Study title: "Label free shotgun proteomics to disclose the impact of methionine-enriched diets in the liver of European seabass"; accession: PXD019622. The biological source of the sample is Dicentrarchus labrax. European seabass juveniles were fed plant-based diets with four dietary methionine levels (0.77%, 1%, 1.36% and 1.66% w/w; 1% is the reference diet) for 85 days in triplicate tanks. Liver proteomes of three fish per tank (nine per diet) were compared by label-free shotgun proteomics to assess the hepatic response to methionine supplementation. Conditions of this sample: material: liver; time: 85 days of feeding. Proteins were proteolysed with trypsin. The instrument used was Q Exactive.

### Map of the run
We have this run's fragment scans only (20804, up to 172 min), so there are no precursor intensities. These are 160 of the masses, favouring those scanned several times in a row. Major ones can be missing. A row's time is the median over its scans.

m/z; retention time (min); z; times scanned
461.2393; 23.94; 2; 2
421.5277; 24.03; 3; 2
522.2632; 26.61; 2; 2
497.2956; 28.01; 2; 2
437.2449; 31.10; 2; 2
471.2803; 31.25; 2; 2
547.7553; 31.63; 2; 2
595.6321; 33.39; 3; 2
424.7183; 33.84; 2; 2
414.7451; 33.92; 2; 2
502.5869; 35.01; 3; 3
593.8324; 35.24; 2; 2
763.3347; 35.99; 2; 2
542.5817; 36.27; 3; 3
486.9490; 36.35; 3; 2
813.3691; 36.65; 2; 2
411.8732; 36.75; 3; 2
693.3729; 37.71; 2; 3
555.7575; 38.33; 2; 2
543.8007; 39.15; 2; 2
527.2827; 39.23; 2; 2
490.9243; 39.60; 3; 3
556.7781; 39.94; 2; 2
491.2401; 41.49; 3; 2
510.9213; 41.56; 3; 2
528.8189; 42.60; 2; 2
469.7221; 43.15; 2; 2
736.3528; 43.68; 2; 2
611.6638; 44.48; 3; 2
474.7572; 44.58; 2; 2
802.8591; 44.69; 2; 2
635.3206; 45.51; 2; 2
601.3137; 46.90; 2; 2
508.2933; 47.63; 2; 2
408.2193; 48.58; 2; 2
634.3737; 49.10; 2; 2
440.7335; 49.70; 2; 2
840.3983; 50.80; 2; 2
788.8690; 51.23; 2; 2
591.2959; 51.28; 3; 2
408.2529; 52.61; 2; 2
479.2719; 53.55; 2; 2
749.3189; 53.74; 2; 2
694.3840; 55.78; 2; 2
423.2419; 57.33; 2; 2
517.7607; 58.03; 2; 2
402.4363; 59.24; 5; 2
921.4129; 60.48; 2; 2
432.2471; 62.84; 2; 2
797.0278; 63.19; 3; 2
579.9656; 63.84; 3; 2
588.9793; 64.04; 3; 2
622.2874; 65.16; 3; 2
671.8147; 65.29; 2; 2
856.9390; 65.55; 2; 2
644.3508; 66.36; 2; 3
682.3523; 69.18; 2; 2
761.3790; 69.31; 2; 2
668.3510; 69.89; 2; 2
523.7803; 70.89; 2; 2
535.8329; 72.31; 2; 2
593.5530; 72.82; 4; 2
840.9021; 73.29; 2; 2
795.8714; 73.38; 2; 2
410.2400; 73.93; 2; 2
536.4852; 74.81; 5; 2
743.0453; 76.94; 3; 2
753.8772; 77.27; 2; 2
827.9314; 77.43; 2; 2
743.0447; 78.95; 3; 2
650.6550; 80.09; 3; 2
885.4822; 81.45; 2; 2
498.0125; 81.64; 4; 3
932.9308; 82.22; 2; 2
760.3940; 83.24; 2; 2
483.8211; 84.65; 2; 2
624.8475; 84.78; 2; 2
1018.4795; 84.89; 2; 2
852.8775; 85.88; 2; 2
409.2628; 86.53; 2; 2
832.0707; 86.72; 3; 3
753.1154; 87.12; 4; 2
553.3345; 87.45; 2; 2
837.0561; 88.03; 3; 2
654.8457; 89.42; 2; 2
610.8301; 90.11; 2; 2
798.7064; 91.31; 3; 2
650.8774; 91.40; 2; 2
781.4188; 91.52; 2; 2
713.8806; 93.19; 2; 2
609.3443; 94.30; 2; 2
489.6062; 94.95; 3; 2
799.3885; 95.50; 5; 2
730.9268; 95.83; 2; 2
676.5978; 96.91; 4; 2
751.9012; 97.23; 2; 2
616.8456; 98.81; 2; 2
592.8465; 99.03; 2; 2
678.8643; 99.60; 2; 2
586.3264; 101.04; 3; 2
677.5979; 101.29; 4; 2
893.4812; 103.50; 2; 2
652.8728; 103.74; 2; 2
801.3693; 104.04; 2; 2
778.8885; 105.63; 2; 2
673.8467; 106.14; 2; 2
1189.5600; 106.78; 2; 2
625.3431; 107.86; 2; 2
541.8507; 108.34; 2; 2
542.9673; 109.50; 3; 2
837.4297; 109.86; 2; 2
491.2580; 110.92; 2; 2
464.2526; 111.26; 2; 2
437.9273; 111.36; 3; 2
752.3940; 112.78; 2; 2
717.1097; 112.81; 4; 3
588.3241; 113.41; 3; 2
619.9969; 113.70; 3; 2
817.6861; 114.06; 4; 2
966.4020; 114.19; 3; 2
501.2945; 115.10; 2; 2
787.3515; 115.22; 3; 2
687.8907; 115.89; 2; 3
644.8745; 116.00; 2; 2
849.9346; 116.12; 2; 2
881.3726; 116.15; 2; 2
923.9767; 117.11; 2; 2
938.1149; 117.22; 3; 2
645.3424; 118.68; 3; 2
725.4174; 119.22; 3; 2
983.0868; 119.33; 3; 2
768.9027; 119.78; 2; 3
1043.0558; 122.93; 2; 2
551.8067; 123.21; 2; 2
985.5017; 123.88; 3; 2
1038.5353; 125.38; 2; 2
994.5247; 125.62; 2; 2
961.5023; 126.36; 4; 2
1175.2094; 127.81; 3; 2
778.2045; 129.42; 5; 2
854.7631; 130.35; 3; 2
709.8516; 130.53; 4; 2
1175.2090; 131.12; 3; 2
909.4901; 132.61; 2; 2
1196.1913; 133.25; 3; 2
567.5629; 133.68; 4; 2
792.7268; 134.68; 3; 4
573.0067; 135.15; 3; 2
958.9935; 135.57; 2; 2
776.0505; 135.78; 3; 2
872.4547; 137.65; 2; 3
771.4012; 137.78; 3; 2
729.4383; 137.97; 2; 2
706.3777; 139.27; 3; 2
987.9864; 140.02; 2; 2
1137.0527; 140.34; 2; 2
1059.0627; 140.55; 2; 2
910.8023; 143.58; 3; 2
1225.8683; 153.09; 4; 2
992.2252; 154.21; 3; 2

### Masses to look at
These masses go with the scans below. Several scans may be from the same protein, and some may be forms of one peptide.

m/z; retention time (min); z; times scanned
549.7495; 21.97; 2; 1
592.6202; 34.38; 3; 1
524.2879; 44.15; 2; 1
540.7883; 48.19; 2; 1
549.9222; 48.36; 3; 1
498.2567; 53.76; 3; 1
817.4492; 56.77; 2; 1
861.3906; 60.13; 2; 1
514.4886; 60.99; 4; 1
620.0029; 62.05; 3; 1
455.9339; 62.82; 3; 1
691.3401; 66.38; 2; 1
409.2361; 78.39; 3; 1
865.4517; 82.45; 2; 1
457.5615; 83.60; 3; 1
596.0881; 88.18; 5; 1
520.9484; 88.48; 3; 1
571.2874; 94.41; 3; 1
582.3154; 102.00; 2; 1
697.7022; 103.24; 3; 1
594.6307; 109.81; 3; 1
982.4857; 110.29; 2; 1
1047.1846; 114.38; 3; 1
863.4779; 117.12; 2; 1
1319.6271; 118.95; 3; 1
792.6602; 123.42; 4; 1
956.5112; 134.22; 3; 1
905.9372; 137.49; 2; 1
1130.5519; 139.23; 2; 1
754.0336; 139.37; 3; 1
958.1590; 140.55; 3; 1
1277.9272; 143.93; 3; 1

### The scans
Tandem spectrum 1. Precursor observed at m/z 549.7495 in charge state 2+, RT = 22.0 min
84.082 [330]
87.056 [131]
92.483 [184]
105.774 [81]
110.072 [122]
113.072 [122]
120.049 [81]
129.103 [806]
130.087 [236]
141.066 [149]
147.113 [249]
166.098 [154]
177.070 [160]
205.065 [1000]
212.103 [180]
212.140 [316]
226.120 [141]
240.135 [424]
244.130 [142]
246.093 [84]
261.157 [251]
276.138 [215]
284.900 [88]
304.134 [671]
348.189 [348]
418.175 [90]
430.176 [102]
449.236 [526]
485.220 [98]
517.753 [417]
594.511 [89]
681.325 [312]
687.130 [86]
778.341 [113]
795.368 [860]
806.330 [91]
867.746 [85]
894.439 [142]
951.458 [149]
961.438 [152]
Fragment annotation: 147.113 (y1+), 261.157 (y2+), 348.189 (y3+), 449.236 (y4+), 681.325 (y6+), 795.368 (y7+), 894.439 (y8+), 951.458 (y9+), 205.065 (b2+), 304.134 (b3+), 418.175 (b4+), 129.103 (y1-H2O+), 130.087 (y1-NH3+), 244.130 (y2-NH3+), 778.341 (y7-NH3+), 141.066 (b2-CH4SO+), 240.135 (b3-CH4SO+), 485.220 (b5-CH4SO+), 120.049 (a1+), 177.070 (a2+), 276.138 (a3+), 517.753 (prec-CH4SO++), 246.093 (int NM), 84.082 (Imm-K-NH3), 87.056 (Imm-N)
Possible identities:
1. M[+15.9949]GVNMTTSNK - high, 99%

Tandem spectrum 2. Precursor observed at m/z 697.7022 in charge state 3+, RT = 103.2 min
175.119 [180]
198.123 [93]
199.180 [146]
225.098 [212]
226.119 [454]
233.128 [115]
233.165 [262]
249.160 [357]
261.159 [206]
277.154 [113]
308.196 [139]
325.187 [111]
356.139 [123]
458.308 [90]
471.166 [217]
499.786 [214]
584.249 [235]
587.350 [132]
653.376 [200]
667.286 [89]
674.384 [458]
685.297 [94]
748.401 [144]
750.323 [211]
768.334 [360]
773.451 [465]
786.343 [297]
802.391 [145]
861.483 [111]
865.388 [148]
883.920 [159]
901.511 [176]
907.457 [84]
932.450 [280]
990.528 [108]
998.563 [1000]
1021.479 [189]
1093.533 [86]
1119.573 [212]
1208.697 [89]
Fragment annotation: 175.119 (y1+), 587.350 (y5+), 674.384 (y6+), 773.451 (y7+), 901.511 (y8+), 998.563 (y9+), 499.786 (y9++), 1208.697 (y11+), 653.376 (y12++), 225.098 (b2+), 356.139 (b3+), 471.166 (b4+), 584.249 (b5+), 685.297 (b6+), 786.343 (b7+), 1093.533 (b10+), 667.286 (b6-H2O+), 768.334 (b7-H2O+), 865.388 (b8-H2O+), 198.123 (int PQ-CO), 226.119 (int PQ), 308.196 (int PPL), 325.187 (int PQV)
Possible identities:
1. SHMDITTPPLPQVSAEVLR - high, 99%

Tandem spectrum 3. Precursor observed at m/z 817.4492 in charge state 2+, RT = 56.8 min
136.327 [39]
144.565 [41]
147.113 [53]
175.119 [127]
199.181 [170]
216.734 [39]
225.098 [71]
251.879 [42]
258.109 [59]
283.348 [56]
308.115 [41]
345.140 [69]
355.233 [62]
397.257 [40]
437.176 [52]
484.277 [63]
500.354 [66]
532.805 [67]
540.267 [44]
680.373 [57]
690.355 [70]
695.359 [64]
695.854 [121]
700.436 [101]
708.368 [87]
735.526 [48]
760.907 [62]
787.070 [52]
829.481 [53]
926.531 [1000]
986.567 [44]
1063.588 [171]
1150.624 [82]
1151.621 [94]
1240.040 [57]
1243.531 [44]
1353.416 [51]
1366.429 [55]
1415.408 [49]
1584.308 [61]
Fragment annotation: 175.119 (y1+), 500.354 (y4+), 700.436 (y6+), 829.481 (y7+), 926.531 (y8+), 1063.588 (y9+), 1150.624 (y10+), 760.907 (y13++), 355.233 (b3+), 484.277 (b4+), 708.368 (b6+), 695.359 (y12-H2O++), 695.854 (y12-NH3++), 690.355 (b6-H2O+), 199.181 (a2+), 680.373 (a6+), 225.098 (int SH), 258.109 (int QE), 345.140 (int QES), 540.267 (int PEAEL), 1151.621 (y10+ iso1)
Possible identities:
1. LIQESHPEAELIVR - high, 99%

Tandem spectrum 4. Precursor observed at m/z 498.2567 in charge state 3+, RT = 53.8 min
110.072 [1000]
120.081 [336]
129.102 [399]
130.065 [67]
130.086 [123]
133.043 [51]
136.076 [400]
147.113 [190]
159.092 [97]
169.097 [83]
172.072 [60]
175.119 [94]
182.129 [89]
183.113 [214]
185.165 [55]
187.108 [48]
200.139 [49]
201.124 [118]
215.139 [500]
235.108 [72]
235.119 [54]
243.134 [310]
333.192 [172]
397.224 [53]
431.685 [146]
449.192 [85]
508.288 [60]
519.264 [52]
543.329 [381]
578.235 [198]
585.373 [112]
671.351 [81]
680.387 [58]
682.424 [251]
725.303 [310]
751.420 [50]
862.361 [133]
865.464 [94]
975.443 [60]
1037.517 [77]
Fragment annotation: 147.113 (y1+), 333.192 (y2+), 543.329 (y4+), 680.387 (y5+), 751.420 (y6+), 865.464 (y7+), 1037.517 (y9+), 519.264 (y9++), 243.134 (b2+), 129.102 (y1-H2O+), 130.086 (y1-NH3+), 215.139 (a2+), 172.072 (int NG), 235.119 (int HP), 397.224 (int PLW), 110.072 (Imm-H), 159.092 (Imm-W)
Possible identities:
1. IEVNGDNAHPLWK - high, 99%

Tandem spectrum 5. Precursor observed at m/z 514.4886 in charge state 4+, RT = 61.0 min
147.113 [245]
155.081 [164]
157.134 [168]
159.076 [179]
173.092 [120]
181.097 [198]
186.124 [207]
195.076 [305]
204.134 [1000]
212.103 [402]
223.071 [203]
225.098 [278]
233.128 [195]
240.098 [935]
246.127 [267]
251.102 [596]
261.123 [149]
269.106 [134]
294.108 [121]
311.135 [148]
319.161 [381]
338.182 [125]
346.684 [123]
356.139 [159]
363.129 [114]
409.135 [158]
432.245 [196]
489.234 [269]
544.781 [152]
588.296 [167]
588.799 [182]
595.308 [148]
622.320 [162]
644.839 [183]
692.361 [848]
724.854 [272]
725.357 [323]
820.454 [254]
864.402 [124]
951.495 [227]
Fragment annotation: 147.113 (y1+), 204.134 (y2+), 319.161 (y3+), 432.245 (y4+), 595.308 (y5+), 692.361 (y6+), 346.684 (y6++), 820.454 (y7+), 951.495 (y8+), 544.781 (y9++), 588.296 (y10++), 644.839 (y11++), 724.854 (y12++), 186.124 (y2-H2O+), 240.098 (b2-H2O+), 311.135 (b3-H2O+), 225.098 (int SH), 233.128 (int PY-CO), 261.123 (int PY), 269.106 (int HM), 338.182 (int LSH), 356.139 (int SHM), 489.234 (int PYLD), 588.799 (y10++ iso1), 725.357 (y12++ iso1)
Possible identities:
1. EQADYC[+57.0215]LSHMKPYLDGK - high, 99%

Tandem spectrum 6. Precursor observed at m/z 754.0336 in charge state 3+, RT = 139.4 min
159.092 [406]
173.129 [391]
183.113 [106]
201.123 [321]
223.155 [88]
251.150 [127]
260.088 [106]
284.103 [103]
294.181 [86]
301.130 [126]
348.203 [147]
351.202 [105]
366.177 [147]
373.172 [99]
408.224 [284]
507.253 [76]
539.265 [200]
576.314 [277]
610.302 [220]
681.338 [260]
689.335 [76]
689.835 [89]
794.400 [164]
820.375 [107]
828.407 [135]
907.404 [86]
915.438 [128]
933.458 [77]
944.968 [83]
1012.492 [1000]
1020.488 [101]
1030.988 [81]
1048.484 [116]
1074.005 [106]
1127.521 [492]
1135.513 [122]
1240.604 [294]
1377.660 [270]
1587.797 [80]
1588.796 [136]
Fragment annotation: 294.181 (y2+), 351.202 (y3+), 408.224 (y4+), 539.265 (y5+), 610.302 (y6+), 681.338 (y7+), 828.407 (y8+), 915.438 (y9+), 1012.492 (y10+), 1127.521 (y11+), 1240.604 (y12+), 1377.660 (y13+), 689.335 (y13++), 1587.797 (y15+), 794.400 (y15++), 1074.005 (y20++), 201.123 (b2+), 373.172 (b4+), 1020.488 (b9+), 183.113 (b2-H2O+), 1048.484 (b20-H2O++), 173.129 (a2+), 223.155 (int LH-CO), 251.150 (int LH), 260.088 (int SGD), 301.130 (int WN), 348.203 (int PLH), 366.177 (int HID), 576.314 (int PLHID), 159.092 (Imm-W), 689.835 (y13++ iso1), 1588.796 (y15+ iso1)
Possible identities:
1. LSGDWNPLHIDPSFAAMGGFK - high, 99%

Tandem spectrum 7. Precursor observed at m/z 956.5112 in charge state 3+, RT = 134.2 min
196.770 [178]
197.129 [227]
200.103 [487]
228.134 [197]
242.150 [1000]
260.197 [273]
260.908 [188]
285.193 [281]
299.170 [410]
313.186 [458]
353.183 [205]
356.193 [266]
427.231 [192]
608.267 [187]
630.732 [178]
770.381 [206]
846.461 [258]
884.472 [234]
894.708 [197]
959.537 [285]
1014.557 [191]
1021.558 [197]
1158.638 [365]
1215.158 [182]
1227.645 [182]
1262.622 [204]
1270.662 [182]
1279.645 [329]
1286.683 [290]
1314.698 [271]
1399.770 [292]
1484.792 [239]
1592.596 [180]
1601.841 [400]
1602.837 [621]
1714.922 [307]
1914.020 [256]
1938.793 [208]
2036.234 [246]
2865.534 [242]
Fragment annotation: 846.461 (y7+), 959.537 (y8+), 1158.638 (y10+), 1286.683 (y11+), 1399.770 (y12+), 1601.841 (y14+), 1714.922 (y15+), 1914.020 (y17+), 242.150 (b3+), 313.186 (b4+), 285.193 (a4+), 299.170 (int VAQ), 356.193 (int QNL), 427.231 (int AQNL), 1602.837 (y14+ iso1)
Possible identities:
1. AAVAQSAQNLAQISDLQAQLEEALKEK - fairly high, 90%

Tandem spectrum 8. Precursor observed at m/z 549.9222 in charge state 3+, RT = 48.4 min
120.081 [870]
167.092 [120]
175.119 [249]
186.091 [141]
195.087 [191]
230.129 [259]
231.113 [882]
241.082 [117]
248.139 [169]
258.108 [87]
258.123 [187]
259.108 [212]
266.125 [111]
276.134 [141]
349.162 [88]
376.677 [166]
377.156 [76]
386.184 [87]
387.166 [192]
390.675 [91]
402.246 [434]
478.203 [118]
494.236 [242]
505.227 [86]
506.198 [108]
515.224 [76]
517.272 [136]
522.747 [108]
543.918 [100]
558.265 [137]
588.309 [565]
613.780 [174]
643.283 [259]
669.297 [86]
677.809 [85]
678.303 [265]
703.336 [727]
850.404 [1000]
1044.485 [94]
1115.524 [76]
Fragment annotation: 175.119 (y1+), 402.246 (y3+), 517.272 (y4+), 588.309 (y5+), 703.336 (y6+), 850.404 (y7+), 494.236 (y8++), 1044.485 (y9+), 522.747 (y9++), 1115.524 (y10+), 558.265 (y10++), 276.134 (b2+), 613.780 (y11-H2O++), 677.809 (y12-H2O++), 678.303 (y12-NH3++), 258.123 (b2-H2O+), 259.108 (b2-NH3+), 386.184 (b3-H2O+), 387.166 (b3-NH3+), 515.224 (b4-H2O+), 643.283 (b6-H2O+), 390.675 (b7-H2O++), 248.139 (a2+), 543.918 (prec-H2O+++), 167.092 (int GH-CO), 195.087 (int GH), 258.108 (int QE), 266.125 (int AGH), 120.081 (Imm-F)
Possible identities:
1. QFQEAGHFDADNIR - high, 99%

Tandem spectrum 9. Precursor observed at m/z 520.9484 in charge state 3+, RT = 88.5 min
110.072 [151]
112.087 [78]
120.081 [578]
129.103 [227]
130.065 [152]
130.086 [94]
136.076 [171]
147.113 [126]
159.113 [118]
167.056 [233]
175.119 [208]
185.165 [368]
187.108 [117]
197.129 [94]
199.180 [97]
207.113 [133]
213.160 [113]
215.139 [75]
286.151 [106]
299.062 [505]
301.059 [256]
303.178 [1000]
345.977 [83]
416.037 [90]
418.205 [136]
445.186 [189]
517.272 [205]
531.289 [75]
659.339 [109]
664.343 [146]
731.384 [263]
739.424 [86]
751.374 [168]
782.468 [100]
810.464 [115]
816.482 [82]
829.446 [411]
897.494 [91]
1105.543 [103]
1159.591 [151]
Fragment annotation: 175.119 (y1+), 303.178 (y2+), 418.205 (y3+), 517.272 (y4+), 664.343 (y5+), 751.374 (y6+), 1105.543 (y9+), 731.384 (y12++), 187.108 (b2+), 739.424 (b6+), 810.464 (b7+), 897.494 (b8+), 286.151 (y2-NH3+), 159.113 (a2+), 782.468 (a7+), 112.087 (Imm-R-NH3), 120.081 (Imm-F)
Possible identities:
1. VSIRPWASFVDQR - high, 99%

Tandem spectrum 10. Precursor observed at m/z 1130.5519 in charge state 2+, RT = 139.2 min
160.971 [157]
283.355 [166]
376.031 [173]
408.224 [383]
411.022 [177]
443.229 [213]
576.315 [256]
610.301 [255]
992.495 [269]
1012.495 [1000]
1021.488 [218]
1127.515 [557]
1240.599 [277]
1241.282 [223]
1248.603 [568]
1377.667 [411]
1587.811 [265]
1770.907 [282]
The same neutral mass as scan 6, in a different charge state and at about the same time. Recurring here: that scan's y4+, y6+, y10+, y11+, y12+, y13+ and y15+.
Fragment annotation: 408.224 (y4+), 610.301 (y6+), 1012.495 (y10+), 1127.515 (y11+), 1240.599 (y12+), 1377.667 (y13+), 1587.811 (y15+), 1248.603 (b11+), 1021.488 (y19-H2O++), 576.315 (int PLHID)
Possible identities:
1. LSGDWNPLHIDPSFAAMGGFK - fairly high, 90%

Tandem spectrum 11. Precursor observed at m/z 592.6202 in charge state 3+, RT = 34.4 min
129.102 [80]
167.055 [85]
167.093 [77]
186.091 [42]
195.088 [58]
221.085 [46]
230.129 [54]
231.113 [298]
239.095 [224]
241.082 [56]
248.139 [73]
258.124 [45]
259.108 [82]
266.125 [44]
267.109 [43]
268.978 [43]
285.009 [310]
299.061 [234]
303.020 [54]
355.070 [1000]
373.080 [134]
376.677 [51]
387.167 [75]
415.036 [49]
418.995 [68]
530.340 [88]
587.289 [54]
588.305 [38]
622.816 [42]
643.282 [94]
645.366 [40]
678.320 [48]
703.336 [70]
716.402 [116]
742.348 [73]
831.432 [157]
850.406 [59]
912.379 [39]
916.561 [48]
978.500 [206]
Against scan 8, the neutral mass is about 128.09 Da heavier. Shifted by that mass: scan 8's y3+ to 530.340 (y4+ here), y4+ to 645.366 (y5+ here), y5+ to 716.402 (y6+ here), y6+ to 831.432 (y7+ here), y7+ to 978.500 (y8+ here).
Fragment annotation: 530.340 (y4+), 645.366 (y5+), 716.402 (y6+), 831.432 (y7+), 978.500 (y8+), 129.102 (y1-H2O+), 678.320 (y12-NH3++), 742.348 (y13-NH3++), 258.124 (b2-H2O+), 259.108 (b2-NH3+), 387.167 (b3-NH3+), 643.282 (b6-H2O+), 248.139 (a2+), 266.125 (int AGH)
Possible identities:
1. QFQEAGHFDADNIRK - fairly high, 90%

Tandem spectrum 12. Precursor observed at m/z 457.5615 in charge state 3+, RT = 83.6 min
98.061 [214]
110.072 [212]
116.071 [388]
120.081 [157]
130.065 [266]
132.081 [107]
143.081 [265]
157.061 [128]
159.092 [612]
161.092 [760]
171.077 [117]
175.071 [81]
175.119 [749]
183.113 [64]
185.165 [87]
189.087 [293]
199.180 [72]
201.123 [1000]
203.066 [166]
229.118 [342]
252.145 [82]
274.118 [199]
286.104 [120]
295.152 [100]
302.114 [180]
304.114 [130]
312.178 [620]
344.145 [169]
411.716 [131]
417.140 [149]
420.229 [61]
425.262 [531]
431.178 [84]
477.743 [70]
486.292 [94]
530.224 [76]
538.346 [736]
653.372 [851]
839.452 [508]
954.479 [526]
Fragment annotation: 175.119 (y1+), 312.178 (y2+), 425.262 (y3+), 538.346 (y4+), 653.372 (y5+), 839.452 (y6+), 420.229 (y6++), 954.479 (y7+), 477.743 (y7++), 189.087 (b2+), 304.114 (b3+), 295.152 (y2-NH3+), 411.716 (y6-NH3++), 171.077 (b2-H2O+), 286.104 (b3-H2O+), 161.092 (a2+), 175.071 (int SD-CO), 201.123 (int DL-CO), 203.066 (int SD), 229.118 (int DL), 274.118 (int DW-CO), 302.114 (int DW), 344.145 (int DLD), 417.140 (int DWD), 431.178 (int SDLD), 530.224 (int DLDW), 110.072 (Imm-H), 159.092 (Imm-W)
Possible identities:
1. TSDLDWDLIHR - high, 99%

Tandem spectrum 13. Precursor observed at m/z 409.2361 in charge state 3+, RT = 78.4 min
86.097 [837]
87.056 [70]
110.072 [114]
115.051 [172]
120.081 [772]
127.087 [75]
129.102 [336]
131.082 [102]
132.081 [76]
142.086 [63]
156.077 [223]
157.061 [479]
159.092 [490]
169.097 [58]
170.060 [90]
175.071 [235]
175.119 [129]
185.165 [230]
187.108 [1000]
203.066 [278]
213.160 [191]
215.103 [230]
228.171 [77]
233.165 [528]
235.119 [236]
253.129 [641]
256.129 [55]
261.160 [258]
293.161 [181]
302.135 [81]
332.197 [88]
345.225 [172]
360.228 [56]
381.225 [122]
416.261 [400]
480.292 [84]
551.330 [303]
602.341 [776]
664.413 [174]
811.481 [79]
Fragment annotation: 156.077 (y1+), 253.129 (y2+), 381.225 (y3+), 480.292 (y4+), 551.330 (y5+), 664.413 (y6+), 811.481 (y7+), 203.066 (b2+), 302.135 (b3+), 235.119 (y2-H2O+), 175.071 (a2+), 332.197 (int FLA), 360.228 (int VLF), 86.097 (Imm-L/I), 110.072 (Imm-H), 120.081 (Imm-F)
Possible identities:
1. SDVLFLAVKPH - high, 99%

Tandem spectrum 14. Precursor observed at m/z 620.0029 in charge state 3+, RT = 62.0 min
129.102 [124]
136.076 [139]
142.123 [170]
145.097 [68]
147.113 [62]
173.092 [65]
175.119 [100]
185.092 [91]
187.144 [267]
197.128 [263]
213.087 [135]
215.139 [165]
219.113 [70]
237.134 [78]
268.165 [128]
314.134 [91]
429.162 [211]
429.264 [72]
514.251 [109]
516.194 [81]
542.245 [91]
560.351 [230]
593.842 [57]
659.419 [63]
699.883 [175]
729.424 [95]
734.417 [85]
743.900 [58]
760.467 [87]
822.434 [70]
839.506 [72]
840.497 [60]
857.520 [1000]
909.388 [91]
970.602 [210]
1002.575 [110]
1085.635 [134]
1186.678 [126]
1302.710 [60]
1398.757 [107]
Fragment annotation: 147.113 (y1+), 560.351 (y5+), 659.419 (y6+), 760.467 (y7+), 857.520 (y8+), 429.264 (y8++), 970.602 (y9+), 1085.635 (y10+), 1186.678 (y11+), 593.842 (y11++), 1398.757 (y13+), 699.883 (y13++), 822.434 (y16++), 215.139 (b2+), 129.102 (y1-H2O+), 839.506 (y8-H2O+), 840.497 (y8-NH3+), 197.128 (b2-H2O+), 268.165 (b3-H2O+), 187.144 (a2+), 145.097 (int TA-CO), 173.092 (int TA), 185.092 (int SP), 213.087 (int PD), 314.134 (int PDT), 429.162 (int PDTD), 542.245 (int PDTDL)
Possible identities:
1. ITASSPDTDLPTVSGLRK - high, 99%

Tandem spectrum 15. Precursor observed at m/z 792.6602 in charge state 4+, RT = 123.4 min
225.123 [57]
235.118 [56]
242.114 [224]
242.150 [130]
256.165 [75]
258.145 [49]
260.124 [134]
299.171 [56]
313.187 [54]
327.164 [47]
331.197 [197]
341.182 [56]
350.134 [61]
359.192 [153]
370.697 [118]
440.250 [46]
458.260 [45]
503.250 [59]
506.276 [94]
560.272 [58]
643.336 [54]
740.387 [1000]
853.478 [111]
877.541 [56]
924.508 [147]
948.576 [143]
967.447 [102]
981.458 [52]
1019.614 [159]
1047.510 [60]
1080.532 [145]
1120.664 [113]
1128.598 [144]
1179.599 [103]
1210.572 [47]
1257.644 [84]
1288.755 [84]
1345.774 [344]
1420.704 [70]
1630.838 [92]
Fragment annotation: 506.276 (y4+), 643.336 (y5+), 740.387 (y6+), 370.697 (y6++), 853.478 (y7+), 924.508 (y8+), 1128.598 (y10+), 1257.644 (y11+), 1420.704 (y12+), 1630.838 (y14+), 260.124 (b3+), 359.192 (b4+), 458.260 (b5+), 242.114 (b3-H2O+), 341.182 (b4-H2O+), 440.250 (b5-H2O+), 331.197 (a4+), 235.118 (int PH), 256.165 (int GVV), 258.145 (int TGV), 350.134 (int YEG), 503.250 (int PIYE), 560.272 (int PIYEG)
Possible identities:
1. TTGVVLDSGDGVTHVVPIYEGFAIPHSIMR - fairly high, 90%

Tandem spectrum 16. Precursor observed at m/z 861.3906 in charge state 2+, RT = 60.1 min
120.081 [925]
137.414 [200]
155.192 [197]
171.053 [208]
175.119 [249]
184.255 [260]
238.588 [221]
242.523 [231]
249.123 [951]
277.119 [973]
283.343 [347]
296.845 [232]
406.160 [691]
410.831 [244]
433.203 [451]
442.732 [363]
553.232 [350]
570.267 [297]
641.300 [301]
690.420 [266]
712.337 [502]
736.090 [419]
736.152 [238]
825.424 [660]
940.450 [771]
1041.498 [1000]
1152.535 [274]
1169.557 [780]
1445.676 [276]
Fragment annotation: 175.119 (y1+), 433.203 (y3+), 570.267 (y4+), 641.300 (y5+), 712.337 (y6+), 825.424 (y7+), 940.450 (y8+), 1041.498 (y9+), 1169.557 (y10+), 1445.676 (y12+), 277.119 (b2+), 406.160 (b3+), 553.232 (b4+), 1152.535 (b10+), 249.123 (a2+), 120.081 (Imm-F)
Possible identities:
1. FEEFQTDLAAHEER - high, 99%

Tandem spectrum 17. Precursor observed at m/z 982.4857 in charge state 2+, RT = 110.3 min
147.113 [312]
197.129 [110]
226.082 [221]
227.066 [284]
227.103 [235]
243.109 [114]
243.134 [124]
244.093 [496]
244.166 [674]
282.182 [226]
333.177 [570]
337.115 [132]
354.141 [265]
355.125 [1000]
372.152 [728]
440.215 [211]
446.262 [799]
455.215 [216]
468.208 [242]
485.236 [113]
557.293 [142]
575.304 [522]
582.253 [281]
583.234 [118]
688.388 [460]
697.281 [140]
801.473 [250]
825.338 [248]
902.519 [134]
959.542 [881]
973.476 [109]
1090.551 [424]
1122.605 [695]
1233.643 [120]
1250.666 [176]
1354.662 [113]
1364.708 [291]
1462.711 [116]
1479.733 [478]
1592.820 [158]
Fragment annotation: 147.113 (y1+), 333.177 (y3+), 446.262 (y4+), 575.304 (y5+), 688.388 (y6+), 801.473 (y7+), 902.519 (y8+), 959.542 (y9+), 1122.605 (y10+), 1250.666 (y11+), 1364.708 (y12+), 1479.733 (y13+), 1592.820 (y14+), 244.093 (b2+), 372.152 (b3+), 485.236 (b4+), 557.293 (y5-H2O+), 1233.643 (y11-NH3+), 1462.711 (y13-NH3+), 226.082 (b2-H2O+), 227.066 (b2-NH3+), 354.141 (b3-H2O+), 355.125 (b3-NH3+), 468.208 (b4-NH3+), 582.253 (b5-H2O+), 583.234 (b5-NH3+), 697.281 (b6-NH3+), 825.338 (b7-NH3+), 973.476 (prec-H2O++), 243.109 (int NQ), 243.134 (int LE)
Possible identities:
1. QDQIDNQYGTLLELGEK - high, 99%

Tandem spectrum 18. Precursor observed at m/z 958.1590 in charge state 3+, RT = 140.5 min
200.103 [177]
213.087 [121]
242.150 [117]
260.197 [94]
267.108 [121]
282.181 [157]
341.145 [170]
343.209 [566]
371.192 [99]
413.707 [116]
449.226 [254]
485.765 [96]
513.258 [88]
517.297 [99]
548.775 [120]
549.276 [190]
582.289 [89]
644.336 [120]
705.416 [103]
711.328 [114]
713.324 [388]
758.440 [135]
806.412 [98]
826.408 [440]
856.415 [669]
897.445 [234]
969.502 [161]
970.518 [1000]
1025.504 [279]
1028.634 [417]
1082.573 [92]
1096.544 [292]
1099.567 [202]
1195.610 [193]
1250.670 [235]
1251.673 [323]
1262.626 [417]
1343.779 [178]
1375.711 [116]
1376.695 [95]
Fragment annotation: 260.197 (y2+), 517.297 (y4+), 758.440 (y6+), 970.518 (y8+), 485.765 (y8++), 1099.567 (y9+), 1262.626 (y10+), 1375.711 (y11+), 267.108 (b2+), 713.324 (b6+), 826.408 (b7+), 413.707 (b7++), 897.445 (b8+), 449.226 (b8++), 1025.504 (b9+), 513.258 (b9++), 1096.544 (b10+), 548.775 (b10++), 1195.610 (b11+), 200.103 (int AQ), 213.087 (int PD), 242.150 (int QL), 341.145 (int PDQ), 371.192 (int LQE), 582.289 (int PDQLQ), 711.328 (int PDQLQE)
Possible identities:
1. HELDAFLAQAVSSQLYEPDQLQELK - fairly high, 90%

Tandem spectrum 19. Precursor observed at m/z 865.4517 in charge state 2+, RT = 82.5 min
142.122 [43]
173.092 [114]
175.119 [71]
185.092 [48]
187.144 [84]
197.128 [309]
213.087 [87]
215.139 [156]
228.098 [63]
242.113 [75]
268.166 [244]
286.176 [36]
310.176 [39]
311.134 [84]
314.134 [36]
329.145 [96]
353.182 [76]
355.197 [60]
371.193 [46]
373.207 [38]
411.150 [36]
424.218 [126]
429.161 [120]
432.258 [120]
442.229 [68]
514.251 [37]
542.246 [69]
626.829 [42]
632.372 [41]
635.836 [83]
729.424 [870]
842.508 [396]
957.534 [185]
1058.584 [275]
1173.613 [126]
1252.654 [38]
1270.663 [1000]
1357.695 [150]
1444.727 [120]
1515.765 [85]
Against scan 14, the neutral mass is about 128.10 Da lighter. Shared peaks include scan 14's b2+. Shifted by that mass: that scan's y5+ to 432.258 (y4+ here), y7+ to 632.372 (y6+ here), y8+ to 729.424 (y7+ here), y9+ to 842.508 (y8+ here), y10+ to 957.534 (y9+ here).
Fragment annotation: 175.119 (y1+), 432.258 (y4+), 632.372 (y6+), 729.424 (y7+), 842.508 (y8+), 957.534 (y9+), 1058.584 (y10+), 1173.613 (y11+), 1270.663 (y12+), 635.836 (y12++), 1357.695 (y13+), 1444.727 (y14+), 1515.765 (y15+), 215.139 (b2+), 286.176 (b3+), 373.207 (b4+), 1252.654 (y12-H2O+), 626.829 (y12-H2O++), 197.128 (b2-H2O+), 268.166 (b3-H2O+), 355.197 (b4-H2O+), 442.229 (b5-H2O+), 187.144 (a2+), 173.092 (int TA), 185.092 (int SP), 213.087 (int PD), 314.134 (int PDT), 429.161 (int PDTD), 542.246 (int PDTDL)
Possible identities:
1. ITASSPDTDLPTVSGLR - high, 99%

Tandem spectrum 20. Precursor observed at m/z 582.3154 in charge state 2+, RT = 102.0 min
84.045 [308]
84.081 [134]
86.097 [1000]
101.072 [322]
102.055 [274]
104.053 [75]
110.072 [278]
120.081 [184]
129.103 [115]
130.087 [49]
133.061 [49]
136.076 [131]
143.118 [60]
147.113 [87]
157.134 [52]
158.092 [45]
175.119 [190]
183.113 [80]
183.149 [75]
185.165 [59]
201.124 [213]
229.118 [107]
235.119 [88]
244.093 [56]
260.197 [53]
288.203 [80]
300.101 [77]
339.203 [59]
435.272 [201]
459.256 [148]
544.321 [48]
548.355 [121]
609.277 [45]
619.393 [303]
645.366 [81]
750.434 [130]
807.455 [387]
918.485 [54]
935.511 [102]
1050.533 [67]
Fragment annotation: 175.119 (y1+), 288.203 (y2+), 435.272 (y3+), 548.355 (y4+), 619.393 (y5+), 750.434 (y6+), 807.455 (y7+), 935.511 (y8+), 1050.533 (y9+), 229.118 (b2+), 158.092 (y1-NH3+), 918.485 (y8-NH3+), 201.124 (a2+), 244.093 (int DQ), 84.045 (Imm-Q-NH3), 86.097 (Imm-L/I), 101.072 (Imm-Q), 104.053 (Imm-M), 120.081 (Imm-F)
Possible identities:
1. LDQGMALFIR - high, 99%

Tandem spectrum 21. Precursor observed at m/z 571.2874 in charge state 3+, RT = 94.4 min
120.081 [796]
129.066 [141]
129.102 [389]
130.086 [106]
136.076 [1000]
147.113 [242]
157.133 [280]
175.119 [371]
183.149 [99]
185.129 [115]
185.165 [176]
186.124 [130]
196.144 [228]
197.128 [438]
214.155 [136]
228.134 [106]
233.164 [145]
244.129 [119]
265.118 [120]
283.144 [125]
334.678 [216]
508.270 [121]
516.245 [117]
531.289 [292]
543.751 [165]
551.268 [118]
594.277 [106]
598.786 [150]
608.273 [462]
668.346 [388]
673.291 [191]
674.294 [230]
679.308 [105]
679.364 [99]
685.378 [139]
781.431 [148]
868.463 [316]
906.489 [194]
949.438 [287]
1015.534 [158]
Fragment annotation: 175.119 (y1+), 531.289 (y4+), 668.346 (y5+), 334.678 (y5++), 781.431 (y6+), 868.463 (y7+), 1015.534 (y8+), 508.270 (y8++), 516.245 (b4-H2O+), 679.308 (b5-H2O+), 214.155 (a2+), 228.134 (int NL), 120.081 (Imm-F), 136.076 (Imm-Y)
Possible identities:
1. QIEYYFSLHNLER - high, 99%

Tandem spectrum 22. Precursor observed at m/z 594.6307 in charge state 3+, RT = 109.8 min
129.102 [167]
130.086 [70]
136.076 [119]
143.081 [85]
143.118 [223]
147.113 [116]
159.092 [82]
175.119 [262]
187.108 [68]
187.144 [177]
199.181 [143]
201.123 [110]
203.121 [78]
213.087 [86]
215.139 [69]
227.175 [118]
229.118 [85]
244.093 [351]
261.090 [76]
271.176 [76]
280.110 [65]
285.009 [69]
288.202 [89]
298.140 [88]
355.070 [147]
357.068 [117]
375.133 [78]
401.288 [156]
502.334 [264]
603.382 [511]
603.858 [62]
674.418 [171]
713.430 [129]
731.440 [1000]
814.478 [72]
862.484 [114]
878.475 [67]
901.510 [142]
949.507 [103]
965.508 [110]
Fragment annotation: -
Possible identities: no confident match

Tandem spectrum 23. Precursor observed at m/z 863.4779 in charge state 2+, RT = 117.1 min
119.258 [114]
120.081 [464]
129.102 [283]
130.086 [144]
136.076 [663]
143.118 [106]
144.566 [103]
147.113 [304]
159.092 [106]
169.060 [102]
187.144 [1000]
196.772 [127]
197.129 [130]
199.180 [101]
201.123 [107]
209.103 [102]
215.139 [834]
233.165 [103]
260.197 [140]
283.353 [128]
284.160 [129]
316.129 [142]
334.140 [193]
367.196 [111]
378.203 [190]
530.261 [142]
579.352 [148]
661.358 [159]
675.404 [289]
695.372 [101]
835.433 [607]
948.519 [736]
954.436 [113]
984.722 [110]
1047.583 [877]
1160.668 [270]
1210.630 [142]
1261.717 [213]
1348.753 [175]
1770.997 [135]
Fragment annotation: 147.113 (y1+), 260.197 (y2+), 675.404 (y7+), 835.433 (y8+), 948.519 (y9+), 1047.583 (y10+), 1160.668 (y11+), 1261.717 (y12+), 1348.753 (y13+), 215.139 (b2+), 378.203 (b3+), 129.102 (y1-H2O+), 130.086 (y1-NH3+), 197.129 (b2-H2O+), 661.358 (b6-H2O+), 187.144 (a2+), 136.076 (Imm-Y)
Possible identities:
1. TLYSTIVLC[+57.0215]GGSTLIK - high, 99%

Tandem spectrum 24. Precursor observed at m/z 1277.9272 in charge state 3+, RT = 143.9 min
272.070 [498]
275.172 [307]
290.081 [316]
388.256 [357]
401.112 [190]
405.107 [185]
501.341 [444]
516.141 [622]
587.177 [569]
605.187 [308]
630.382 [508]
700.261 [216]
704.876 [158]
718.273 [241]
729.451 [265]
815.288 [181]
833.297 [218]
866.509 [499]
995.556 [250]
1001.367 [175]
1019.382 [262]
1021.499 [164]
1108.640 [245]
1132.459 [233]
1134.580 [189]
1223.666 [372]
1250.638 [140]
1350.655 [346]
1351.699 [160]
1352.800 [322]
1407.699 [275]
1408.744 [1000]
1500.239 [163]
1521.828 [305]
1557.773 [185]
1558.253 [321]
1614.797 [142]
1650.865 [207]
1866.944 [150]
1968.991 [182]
Fragment annotation: 275.172 (y2+), 388.256 (y3+), 501.341 (y4+), 630.382 (y5+), 729.451 (y6+), 866.509 (y7+), 995.556 (y8+), 1108.640 (y9+), 1223.666 (y10+), 1408.744 (y12+), 704.876 (y12++), 1521.828 (y13+), 1650.865 (y14+), 1866.944 (y16+), 1350.655 (y24++), 1500.239 (y26++), 290.081 (b2+), 605.187 (b5+), 718.273 (b6+), 833.297 (b7+), 1019.382 (b8+), 1132.459 (b9+), 272.070 (b2-H2O+), 401.112 (b3-H2O+), 516.141 (b4-H2O+), 587.177 (b5-H2O+), 700.261 (b6-H2O+), 815.288 (b7-H2O+), 1001.367 (b8-H2O+), 405.107 (int C[+57.0215]ED)
Possible identities:
1. EC[+57.0215]EDALDWISDKEAMATSEELGQDLEHVELLQK - high, 99%

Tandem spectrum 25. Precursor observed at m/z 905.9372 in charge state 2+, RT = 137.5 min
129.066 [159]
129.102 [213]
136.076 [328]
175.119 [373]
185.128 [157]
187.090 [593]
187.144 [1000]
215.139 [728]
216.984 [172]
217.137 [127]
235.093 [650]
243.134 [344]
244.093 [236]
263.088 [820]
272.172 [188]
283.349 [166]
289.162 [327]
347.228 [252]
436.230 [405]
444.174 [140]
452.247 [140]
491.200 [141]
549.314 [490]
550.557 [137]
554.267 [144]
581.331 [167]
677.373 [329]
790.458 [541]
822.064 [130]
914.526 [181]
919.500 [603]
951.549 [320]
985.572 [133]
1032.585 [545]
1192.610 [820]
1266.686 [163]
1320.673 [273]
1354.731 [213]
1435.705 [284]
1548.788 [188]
Fragment annotation: 175.119 (y1+), 289.162 (y2+), 436.230 (y3+), 549.314 (y4+), 677.373 (y5+), 790.458 (y6+), 919.500 (y7+), 1032.585 (y8+), 1192.610 (y9+), 1320.673 (y10+), 1435.705 (y11+), 1548.788 (y12+), 263.088 (b2+), 491.200 (b4+), 235.093 (a2+), 215.139 (int LE-CO), 243.134 (int LE), 244.093 (int DQ)
Possible identities:
1. MMLDQC[+57.0215]LELQLFNR - high, 99%

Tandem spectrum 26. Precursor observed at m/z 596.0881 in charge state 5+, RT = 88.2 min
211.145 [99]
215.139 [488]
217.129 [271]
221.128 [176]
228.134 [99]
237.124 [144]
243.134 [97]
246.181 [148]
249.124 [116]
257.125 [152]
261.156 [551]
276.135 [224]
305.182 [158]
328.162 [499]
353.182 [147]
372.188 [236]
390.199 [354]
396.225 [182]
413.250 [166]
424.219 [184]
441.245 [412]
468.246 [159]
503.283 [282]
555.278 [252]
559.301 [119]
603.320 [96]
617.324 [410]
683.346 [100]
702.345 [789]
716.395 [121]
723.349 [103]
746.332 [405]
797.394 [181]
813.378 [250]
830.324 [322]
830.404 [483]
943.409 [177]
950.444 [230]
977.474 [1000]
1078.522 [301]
Fragment annotation: -
Possible identities: none found

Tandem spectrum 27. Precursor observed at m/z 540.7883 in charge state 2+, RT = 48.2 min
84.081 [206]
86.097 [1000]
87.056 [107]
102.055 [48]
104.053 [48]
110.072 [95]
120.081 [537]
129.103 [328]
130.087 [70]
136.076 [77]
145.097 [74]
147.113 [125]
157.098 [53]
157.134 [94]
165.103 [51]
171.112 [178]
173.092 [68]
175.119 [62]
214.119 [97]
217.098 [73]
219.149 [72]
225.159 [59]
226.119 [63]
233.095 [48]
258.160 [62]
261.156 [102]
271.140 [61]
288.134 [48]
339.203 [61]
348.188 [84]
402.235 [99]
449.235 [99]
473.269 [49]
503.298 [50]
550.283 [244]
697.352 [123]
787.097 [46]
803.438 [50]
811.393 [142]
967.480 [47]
Fragment annotation: 147.113 (y1+), 261.156 (y2+), 348.188 (y3+), 449.235 (y4+), 550.283 (y5+), 697.352 (y6+), 811.393 (y7+), 967.480 (y9+), 171.112 (b2+), 129.103 (y1-H2O+), 130.087 (y1-NH3+), 157.098 (int GV), 214.119 (int VN), 271.140 (int GVN), 84.081 (Imm-K-NH3), 86.097 (Imm-L/I), 87.056 (Imm-N), 120.081 (Imm-F)
Possible identities:
1. LGVNFTTSNK - high, 99%

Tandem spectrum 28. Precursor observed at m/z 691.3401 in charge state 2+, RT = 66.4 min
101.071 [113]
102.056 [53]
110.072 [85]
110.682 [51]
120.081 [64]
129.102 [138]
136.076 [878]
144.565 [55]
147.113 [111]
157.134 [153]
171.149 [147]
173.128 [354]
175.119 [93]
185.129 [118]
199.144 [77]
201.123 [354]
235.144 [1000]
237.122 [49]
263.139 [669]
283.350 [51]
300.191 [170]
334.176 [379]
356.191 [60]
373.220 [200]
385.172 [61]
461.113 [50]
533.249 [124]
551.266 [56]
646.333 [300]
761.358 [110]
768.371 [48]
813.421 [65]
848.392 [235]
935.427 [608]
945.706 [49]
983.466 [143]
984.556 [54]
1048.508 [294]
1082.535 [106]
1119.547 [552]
Fragment annotation: 175.119 (y1+), 373.220 (y3+), 533.249 (y4+), 646.333 (y5+), 761.358 (y6+), 848.392 (y7+), 935.427 (y8+), 1048.508 (y9+), 1119.547 (y10+), 263.139 (b2+), 334.176 (b3+), 356.191 (y3-NH3+), 551.266 (y10-H2O++), 235.144 (a2+), 157.134 (int AL-CO), 173.128 (int LS-CO), 185.129 (int AL), 201.123 (int LS), 136.076 (Imm-Y)
Possible identities:
1. YVALSSDLC[+57.0215]PTR - high, 99%

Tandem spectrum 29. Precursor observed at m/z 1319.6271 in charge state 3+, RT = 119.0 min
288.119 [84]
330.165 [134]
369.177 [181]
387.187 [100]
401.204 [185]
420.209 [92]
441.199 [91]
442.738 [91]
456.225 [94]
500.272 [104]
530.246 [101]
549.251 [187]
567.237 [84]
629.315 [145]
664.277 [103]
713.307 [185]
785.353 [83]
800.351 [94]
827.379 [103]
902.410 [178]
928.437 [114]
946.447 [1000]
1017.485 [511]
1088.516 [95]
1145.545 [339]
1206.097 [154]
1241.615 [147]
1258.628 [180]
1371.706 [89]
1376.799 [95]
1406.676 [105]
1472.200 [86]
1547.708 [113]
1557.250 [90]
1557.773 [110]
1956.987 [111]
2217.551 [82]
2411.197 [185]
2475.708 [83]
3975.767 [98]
Fragment annotation: 420.209 (y4+), 549.251 (y5+), 664.277 (y6+), 946.447 (y9+), 1017.485 (y10+), 1088.516 (y11+), 1145.545 (y12+), 1258.628 (y13+), 1371.706 (y14+), 2411.197 (y23+), 1206.097 (y23++), 1241.615 (y24++), 387.187 (b4+), 500.272 (b5+), 629.315 (b6+), 902.410 (b9+), 928.437 (y9-H2O+), 369.177 (b4-H2O+), 827.379 (b8-H2O+), 288.119 (int ASE), 330.165 (int SEL), 401.204 (int ASEL), 456.225 (int PMVQ)
Possible identities:
1. VASELESEGLMAEEAPMVQAQQQELLGAAPGKDEADSK - fairly high, 90%

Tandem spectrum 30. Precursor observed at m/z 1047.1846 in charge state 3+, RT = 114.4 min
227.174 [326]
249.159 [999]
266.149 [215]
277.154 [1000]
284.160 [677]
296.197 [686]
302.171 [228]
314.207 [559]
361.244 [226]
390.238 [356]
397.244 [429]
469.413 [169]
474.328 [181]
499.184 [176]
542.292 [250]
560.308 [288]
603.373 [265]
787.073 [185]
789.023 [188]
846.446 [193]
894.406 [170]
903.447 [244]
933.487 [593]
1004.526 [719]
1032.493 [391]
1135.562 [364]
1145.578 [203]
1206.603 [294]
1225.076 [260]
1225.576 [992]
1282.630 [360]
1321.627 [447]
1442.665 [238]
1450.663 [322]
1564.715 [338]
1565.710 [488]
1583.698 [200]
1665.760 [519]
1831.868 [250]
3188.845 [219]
Fragment annotation: 903.447 (y8+), 1032.493 (y9+), 1145.578 (y10+), 1282.630 (y11+), 1442.665 (y12+), 1225.076 (y20++), 277.154 (b2+), 390.238 (b3+), 560.308 (b5-H2O+), 249.159 (a2+), 284.160 (int IST-H2O), 302.171 (int IST)
Possible identities:
1. IYISTLPYTQEFQIC[+57.0215]HIEGTQQQVDK - fairly high, 90%
Probable second peptide in the scan: LLSLTNEDAMASNEELTIK, charge 2, m/z 1046.53; its peaks: 227.174 (b2+), 314.207 (b3+), 361.244 (y3+), 474.328 (y4+), 603.373 (y5+), 933.487 (y8+), 1004.526 (y9+), 1135.562 (y10+), 1206.603 (y11+), 1321.627 (y12+), 1450.663 (y13+), 1564.715 (y14+), 1665.760 (y15+)

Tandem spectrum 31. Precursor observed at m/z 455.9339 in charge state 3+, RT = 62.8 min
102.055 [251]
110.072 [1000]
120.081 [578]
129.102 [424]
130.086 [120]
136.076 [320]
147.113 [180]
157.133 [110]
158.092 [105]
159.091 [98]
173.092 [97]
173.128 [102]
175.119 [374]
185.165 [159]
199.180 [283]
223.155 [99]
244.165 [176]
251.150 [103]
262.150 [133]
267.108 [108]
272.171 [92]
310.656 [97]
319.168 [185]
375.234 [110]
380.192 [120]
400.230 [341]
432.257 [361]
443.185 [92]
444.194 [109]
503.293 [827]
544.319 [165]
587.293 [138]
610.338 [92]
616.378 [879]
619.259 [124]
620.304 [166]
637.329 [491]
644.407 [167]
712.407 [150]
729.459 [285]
Fragment annotation: 175.119 (y1+), 432.257 (y4+), 503.293 (y5+), 616.378 (y6+), 729.459 (y7+), 637.329 (b5+), 319.168 (b5++), 158.092 (y1-NH3+), 610.338 (y11-H2O++), 620.304 (b5-NH3+), 310.656 (b5-NH3++), 223.155 (int HL-CO), 251.150 (int HL), 267.108 (int EH), 380.192 (int LEH), 102.055 (Imm-E), 110.072 (Imm-H)
Possible identities:
1. KELEHLLASIGR - fairly high, 90%

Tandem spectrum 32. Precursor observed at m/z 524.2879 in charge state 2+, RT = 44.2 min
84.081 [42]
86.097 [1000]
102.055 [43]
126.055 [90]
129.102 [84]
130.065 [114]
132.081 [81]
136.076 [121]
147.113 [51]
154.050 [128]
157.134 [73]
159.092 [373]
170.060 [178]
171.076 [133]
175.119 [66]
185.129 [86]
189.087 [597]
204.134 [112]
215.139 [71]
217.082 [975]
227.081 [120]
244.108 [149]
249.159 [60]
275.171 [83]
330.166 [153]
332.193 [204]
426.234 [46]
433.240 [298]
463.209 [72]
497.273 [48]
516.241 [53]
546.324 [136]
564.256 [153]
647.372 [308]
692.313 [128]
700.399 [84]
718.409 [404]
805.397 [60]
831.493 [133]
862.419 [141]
Fragment annotation: 147.113 (y1+), 204.134 (y2+), 275.171 (y3+), 332.193 (y4+), 433.240 (y5+), 546.324 (y6+), 647.372 (y7+), 718.409 (y8+), 831.493 (y9+), 217.082 (b2+), 330.166 (b3+), 129.102 (y1-H2O+), 700.399 (y8-H2O+), 189.087 (a2+), 157.134 (int IA-CO), 185.129 (int IA), 215.139 (int TL), 84.081 (Imm-K-NH3), 86.097 (Imm-L/I), 102.055 (Imm-E)
Possible identities:
1. SEIATLTGAGK - high, 99%
Probable second peptide in the scan: WGLQTC[+57.0215]QR, charge 2, m/z 524.75; its peaks: 175.119 (y1+), 244.108 (b2+), 463.209 (y3+), 564.256 (y4+), 692.313 (y5+), 805.397 (y6+), 862.419 (y7+)

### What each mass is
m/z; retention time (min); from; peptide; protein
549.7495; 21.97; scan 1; M[+15.9949]GVNMTTSNK; pycr1b
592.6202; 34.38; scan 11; QFQEAGHFDADNIRK; sptan1
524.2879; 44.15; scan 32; SEIATLTGAGK; atp5f1c
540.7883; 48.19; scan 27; LGVNFTTSNK; a variant or close relative of pycr1b
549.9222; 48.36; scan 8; QFQEAGHFDADNIR; sptan1
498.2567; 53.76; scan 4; IEVNGDNAHPLWK; phospholipid-hydroperoxide glutathione peroxidase (A0A8C4NUE5)
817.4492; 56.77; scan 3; LIQESHPEAELIVR; sptan1
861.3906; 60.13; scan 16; FEEFQTDLAAHEER; sptan1
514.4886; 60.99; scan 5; EQADYC[+57.0215]LSHMKPYLDGK; sptan1
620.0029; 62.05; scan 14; ITASSPDTDLPTVSGLRK; pycr1b
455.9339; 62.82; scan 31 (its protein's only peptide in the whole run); KELEHLLASIGR; COMD3 (rests on one peptide)
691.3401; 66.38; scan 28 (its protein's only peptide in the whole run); YVALSSDLC[+57.0215]PTR; Apolipoprotein M (E6ZF16) (rests on one peptide)
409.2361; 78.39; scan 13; SDVLFLAVKPH; pycr1b
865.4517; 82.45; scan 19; ITASSPDTDLPTVSGLR; pycr1b
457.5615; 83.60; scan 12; TSDLDWDLIHR; hsd17b4
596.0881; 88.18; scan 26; unknown; -
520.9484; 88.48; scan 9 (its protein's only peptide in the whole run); VSIRPWASFVDQR; rabac1 (rests on one peptide)
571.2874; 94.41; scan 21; QIEYYFSLHNLER; a variant or close relative of larp1
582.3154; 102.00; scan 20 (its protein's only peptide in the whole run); LDQGMALFIR; serpina10b (rests on one peptide)
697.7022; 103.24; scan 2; SHMDITTPPLPQVSAEVLR; fam120c
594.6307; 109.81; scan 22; unknown; -
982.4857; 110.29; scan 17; QDQIDNQYGTLLELGEK; a variant or close relative of sptan1
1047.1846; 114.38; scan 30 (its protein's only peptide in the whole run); IYISTLPYTQEFQIC[+57.0215]HIEGTQQQVDK; akap1b (rests on one peptide)
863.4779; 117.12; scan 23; TLYSTIVLC[+57.0215]GGSTLIK; actr1b
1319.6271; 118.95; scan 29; VASELESEGLMAEEAPMVQAQQQELLGAAPGKDEADSK; sptan1
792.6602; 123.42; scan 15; TTGVVLDSGDGVTHVVPIYEGFAIPHSIMR; actr1b
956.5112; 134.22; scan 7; AAVAQSAQNLAQISDLQAQLEEALKEK; myo18ab
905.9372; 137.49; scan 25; MMLDQC[+57.0215]LELQLFNR; sptan1
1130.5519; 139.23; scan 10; LSGDWNPLHIDPSFAAMGGFK; hsd17b4
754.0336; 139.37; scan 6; LSGDWNPLHIDPSFAAMGGFK; hsd17b4
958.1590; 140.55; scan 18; HELDAFLAQAVSSQLYEPDQLQELK; fam120c
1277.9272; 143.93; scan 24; EC[+57.0215]EDALDWISDKEAMATSEELGQDLEHVELLQK; sptan1

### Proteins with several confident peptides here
- Scans 1, 13, 14, 19 and 27: 5 peptides of Pyrroline-5-carboxylate reductase (pycr1b, A0A8C4GR59) or of its close relatives.
- Scans 2 and 18: 2 peptides of Constitutive coactivator of PPAR-gamma-like protein 2 (fam120c, A0A8P4GN28). These scans cover residues 520-538 and 714-738 of its 1040 residues.
- Scans 3, 5, 8, 11, 16, 17, 24, 25 and 29: 9 peptides of Spectrin alpha chain, non-erythrocytic 1 (sptan1, A0A8C4ER16) or of its close relatives.
- Scans 6, 10 and 12: 2 peptides of Peroxisomal multifunctional enzyme type 2 (hsd17b4, A0A8C4I4R0). These scans cover residues 109-119 and 505-525 of its 734 residues.
- Scans 15 and 23: 2 peptides of Beta-centractin (actr1b, A0A8P4K144). These scans cover residues 153-182 and 293-308 of its 376 residues.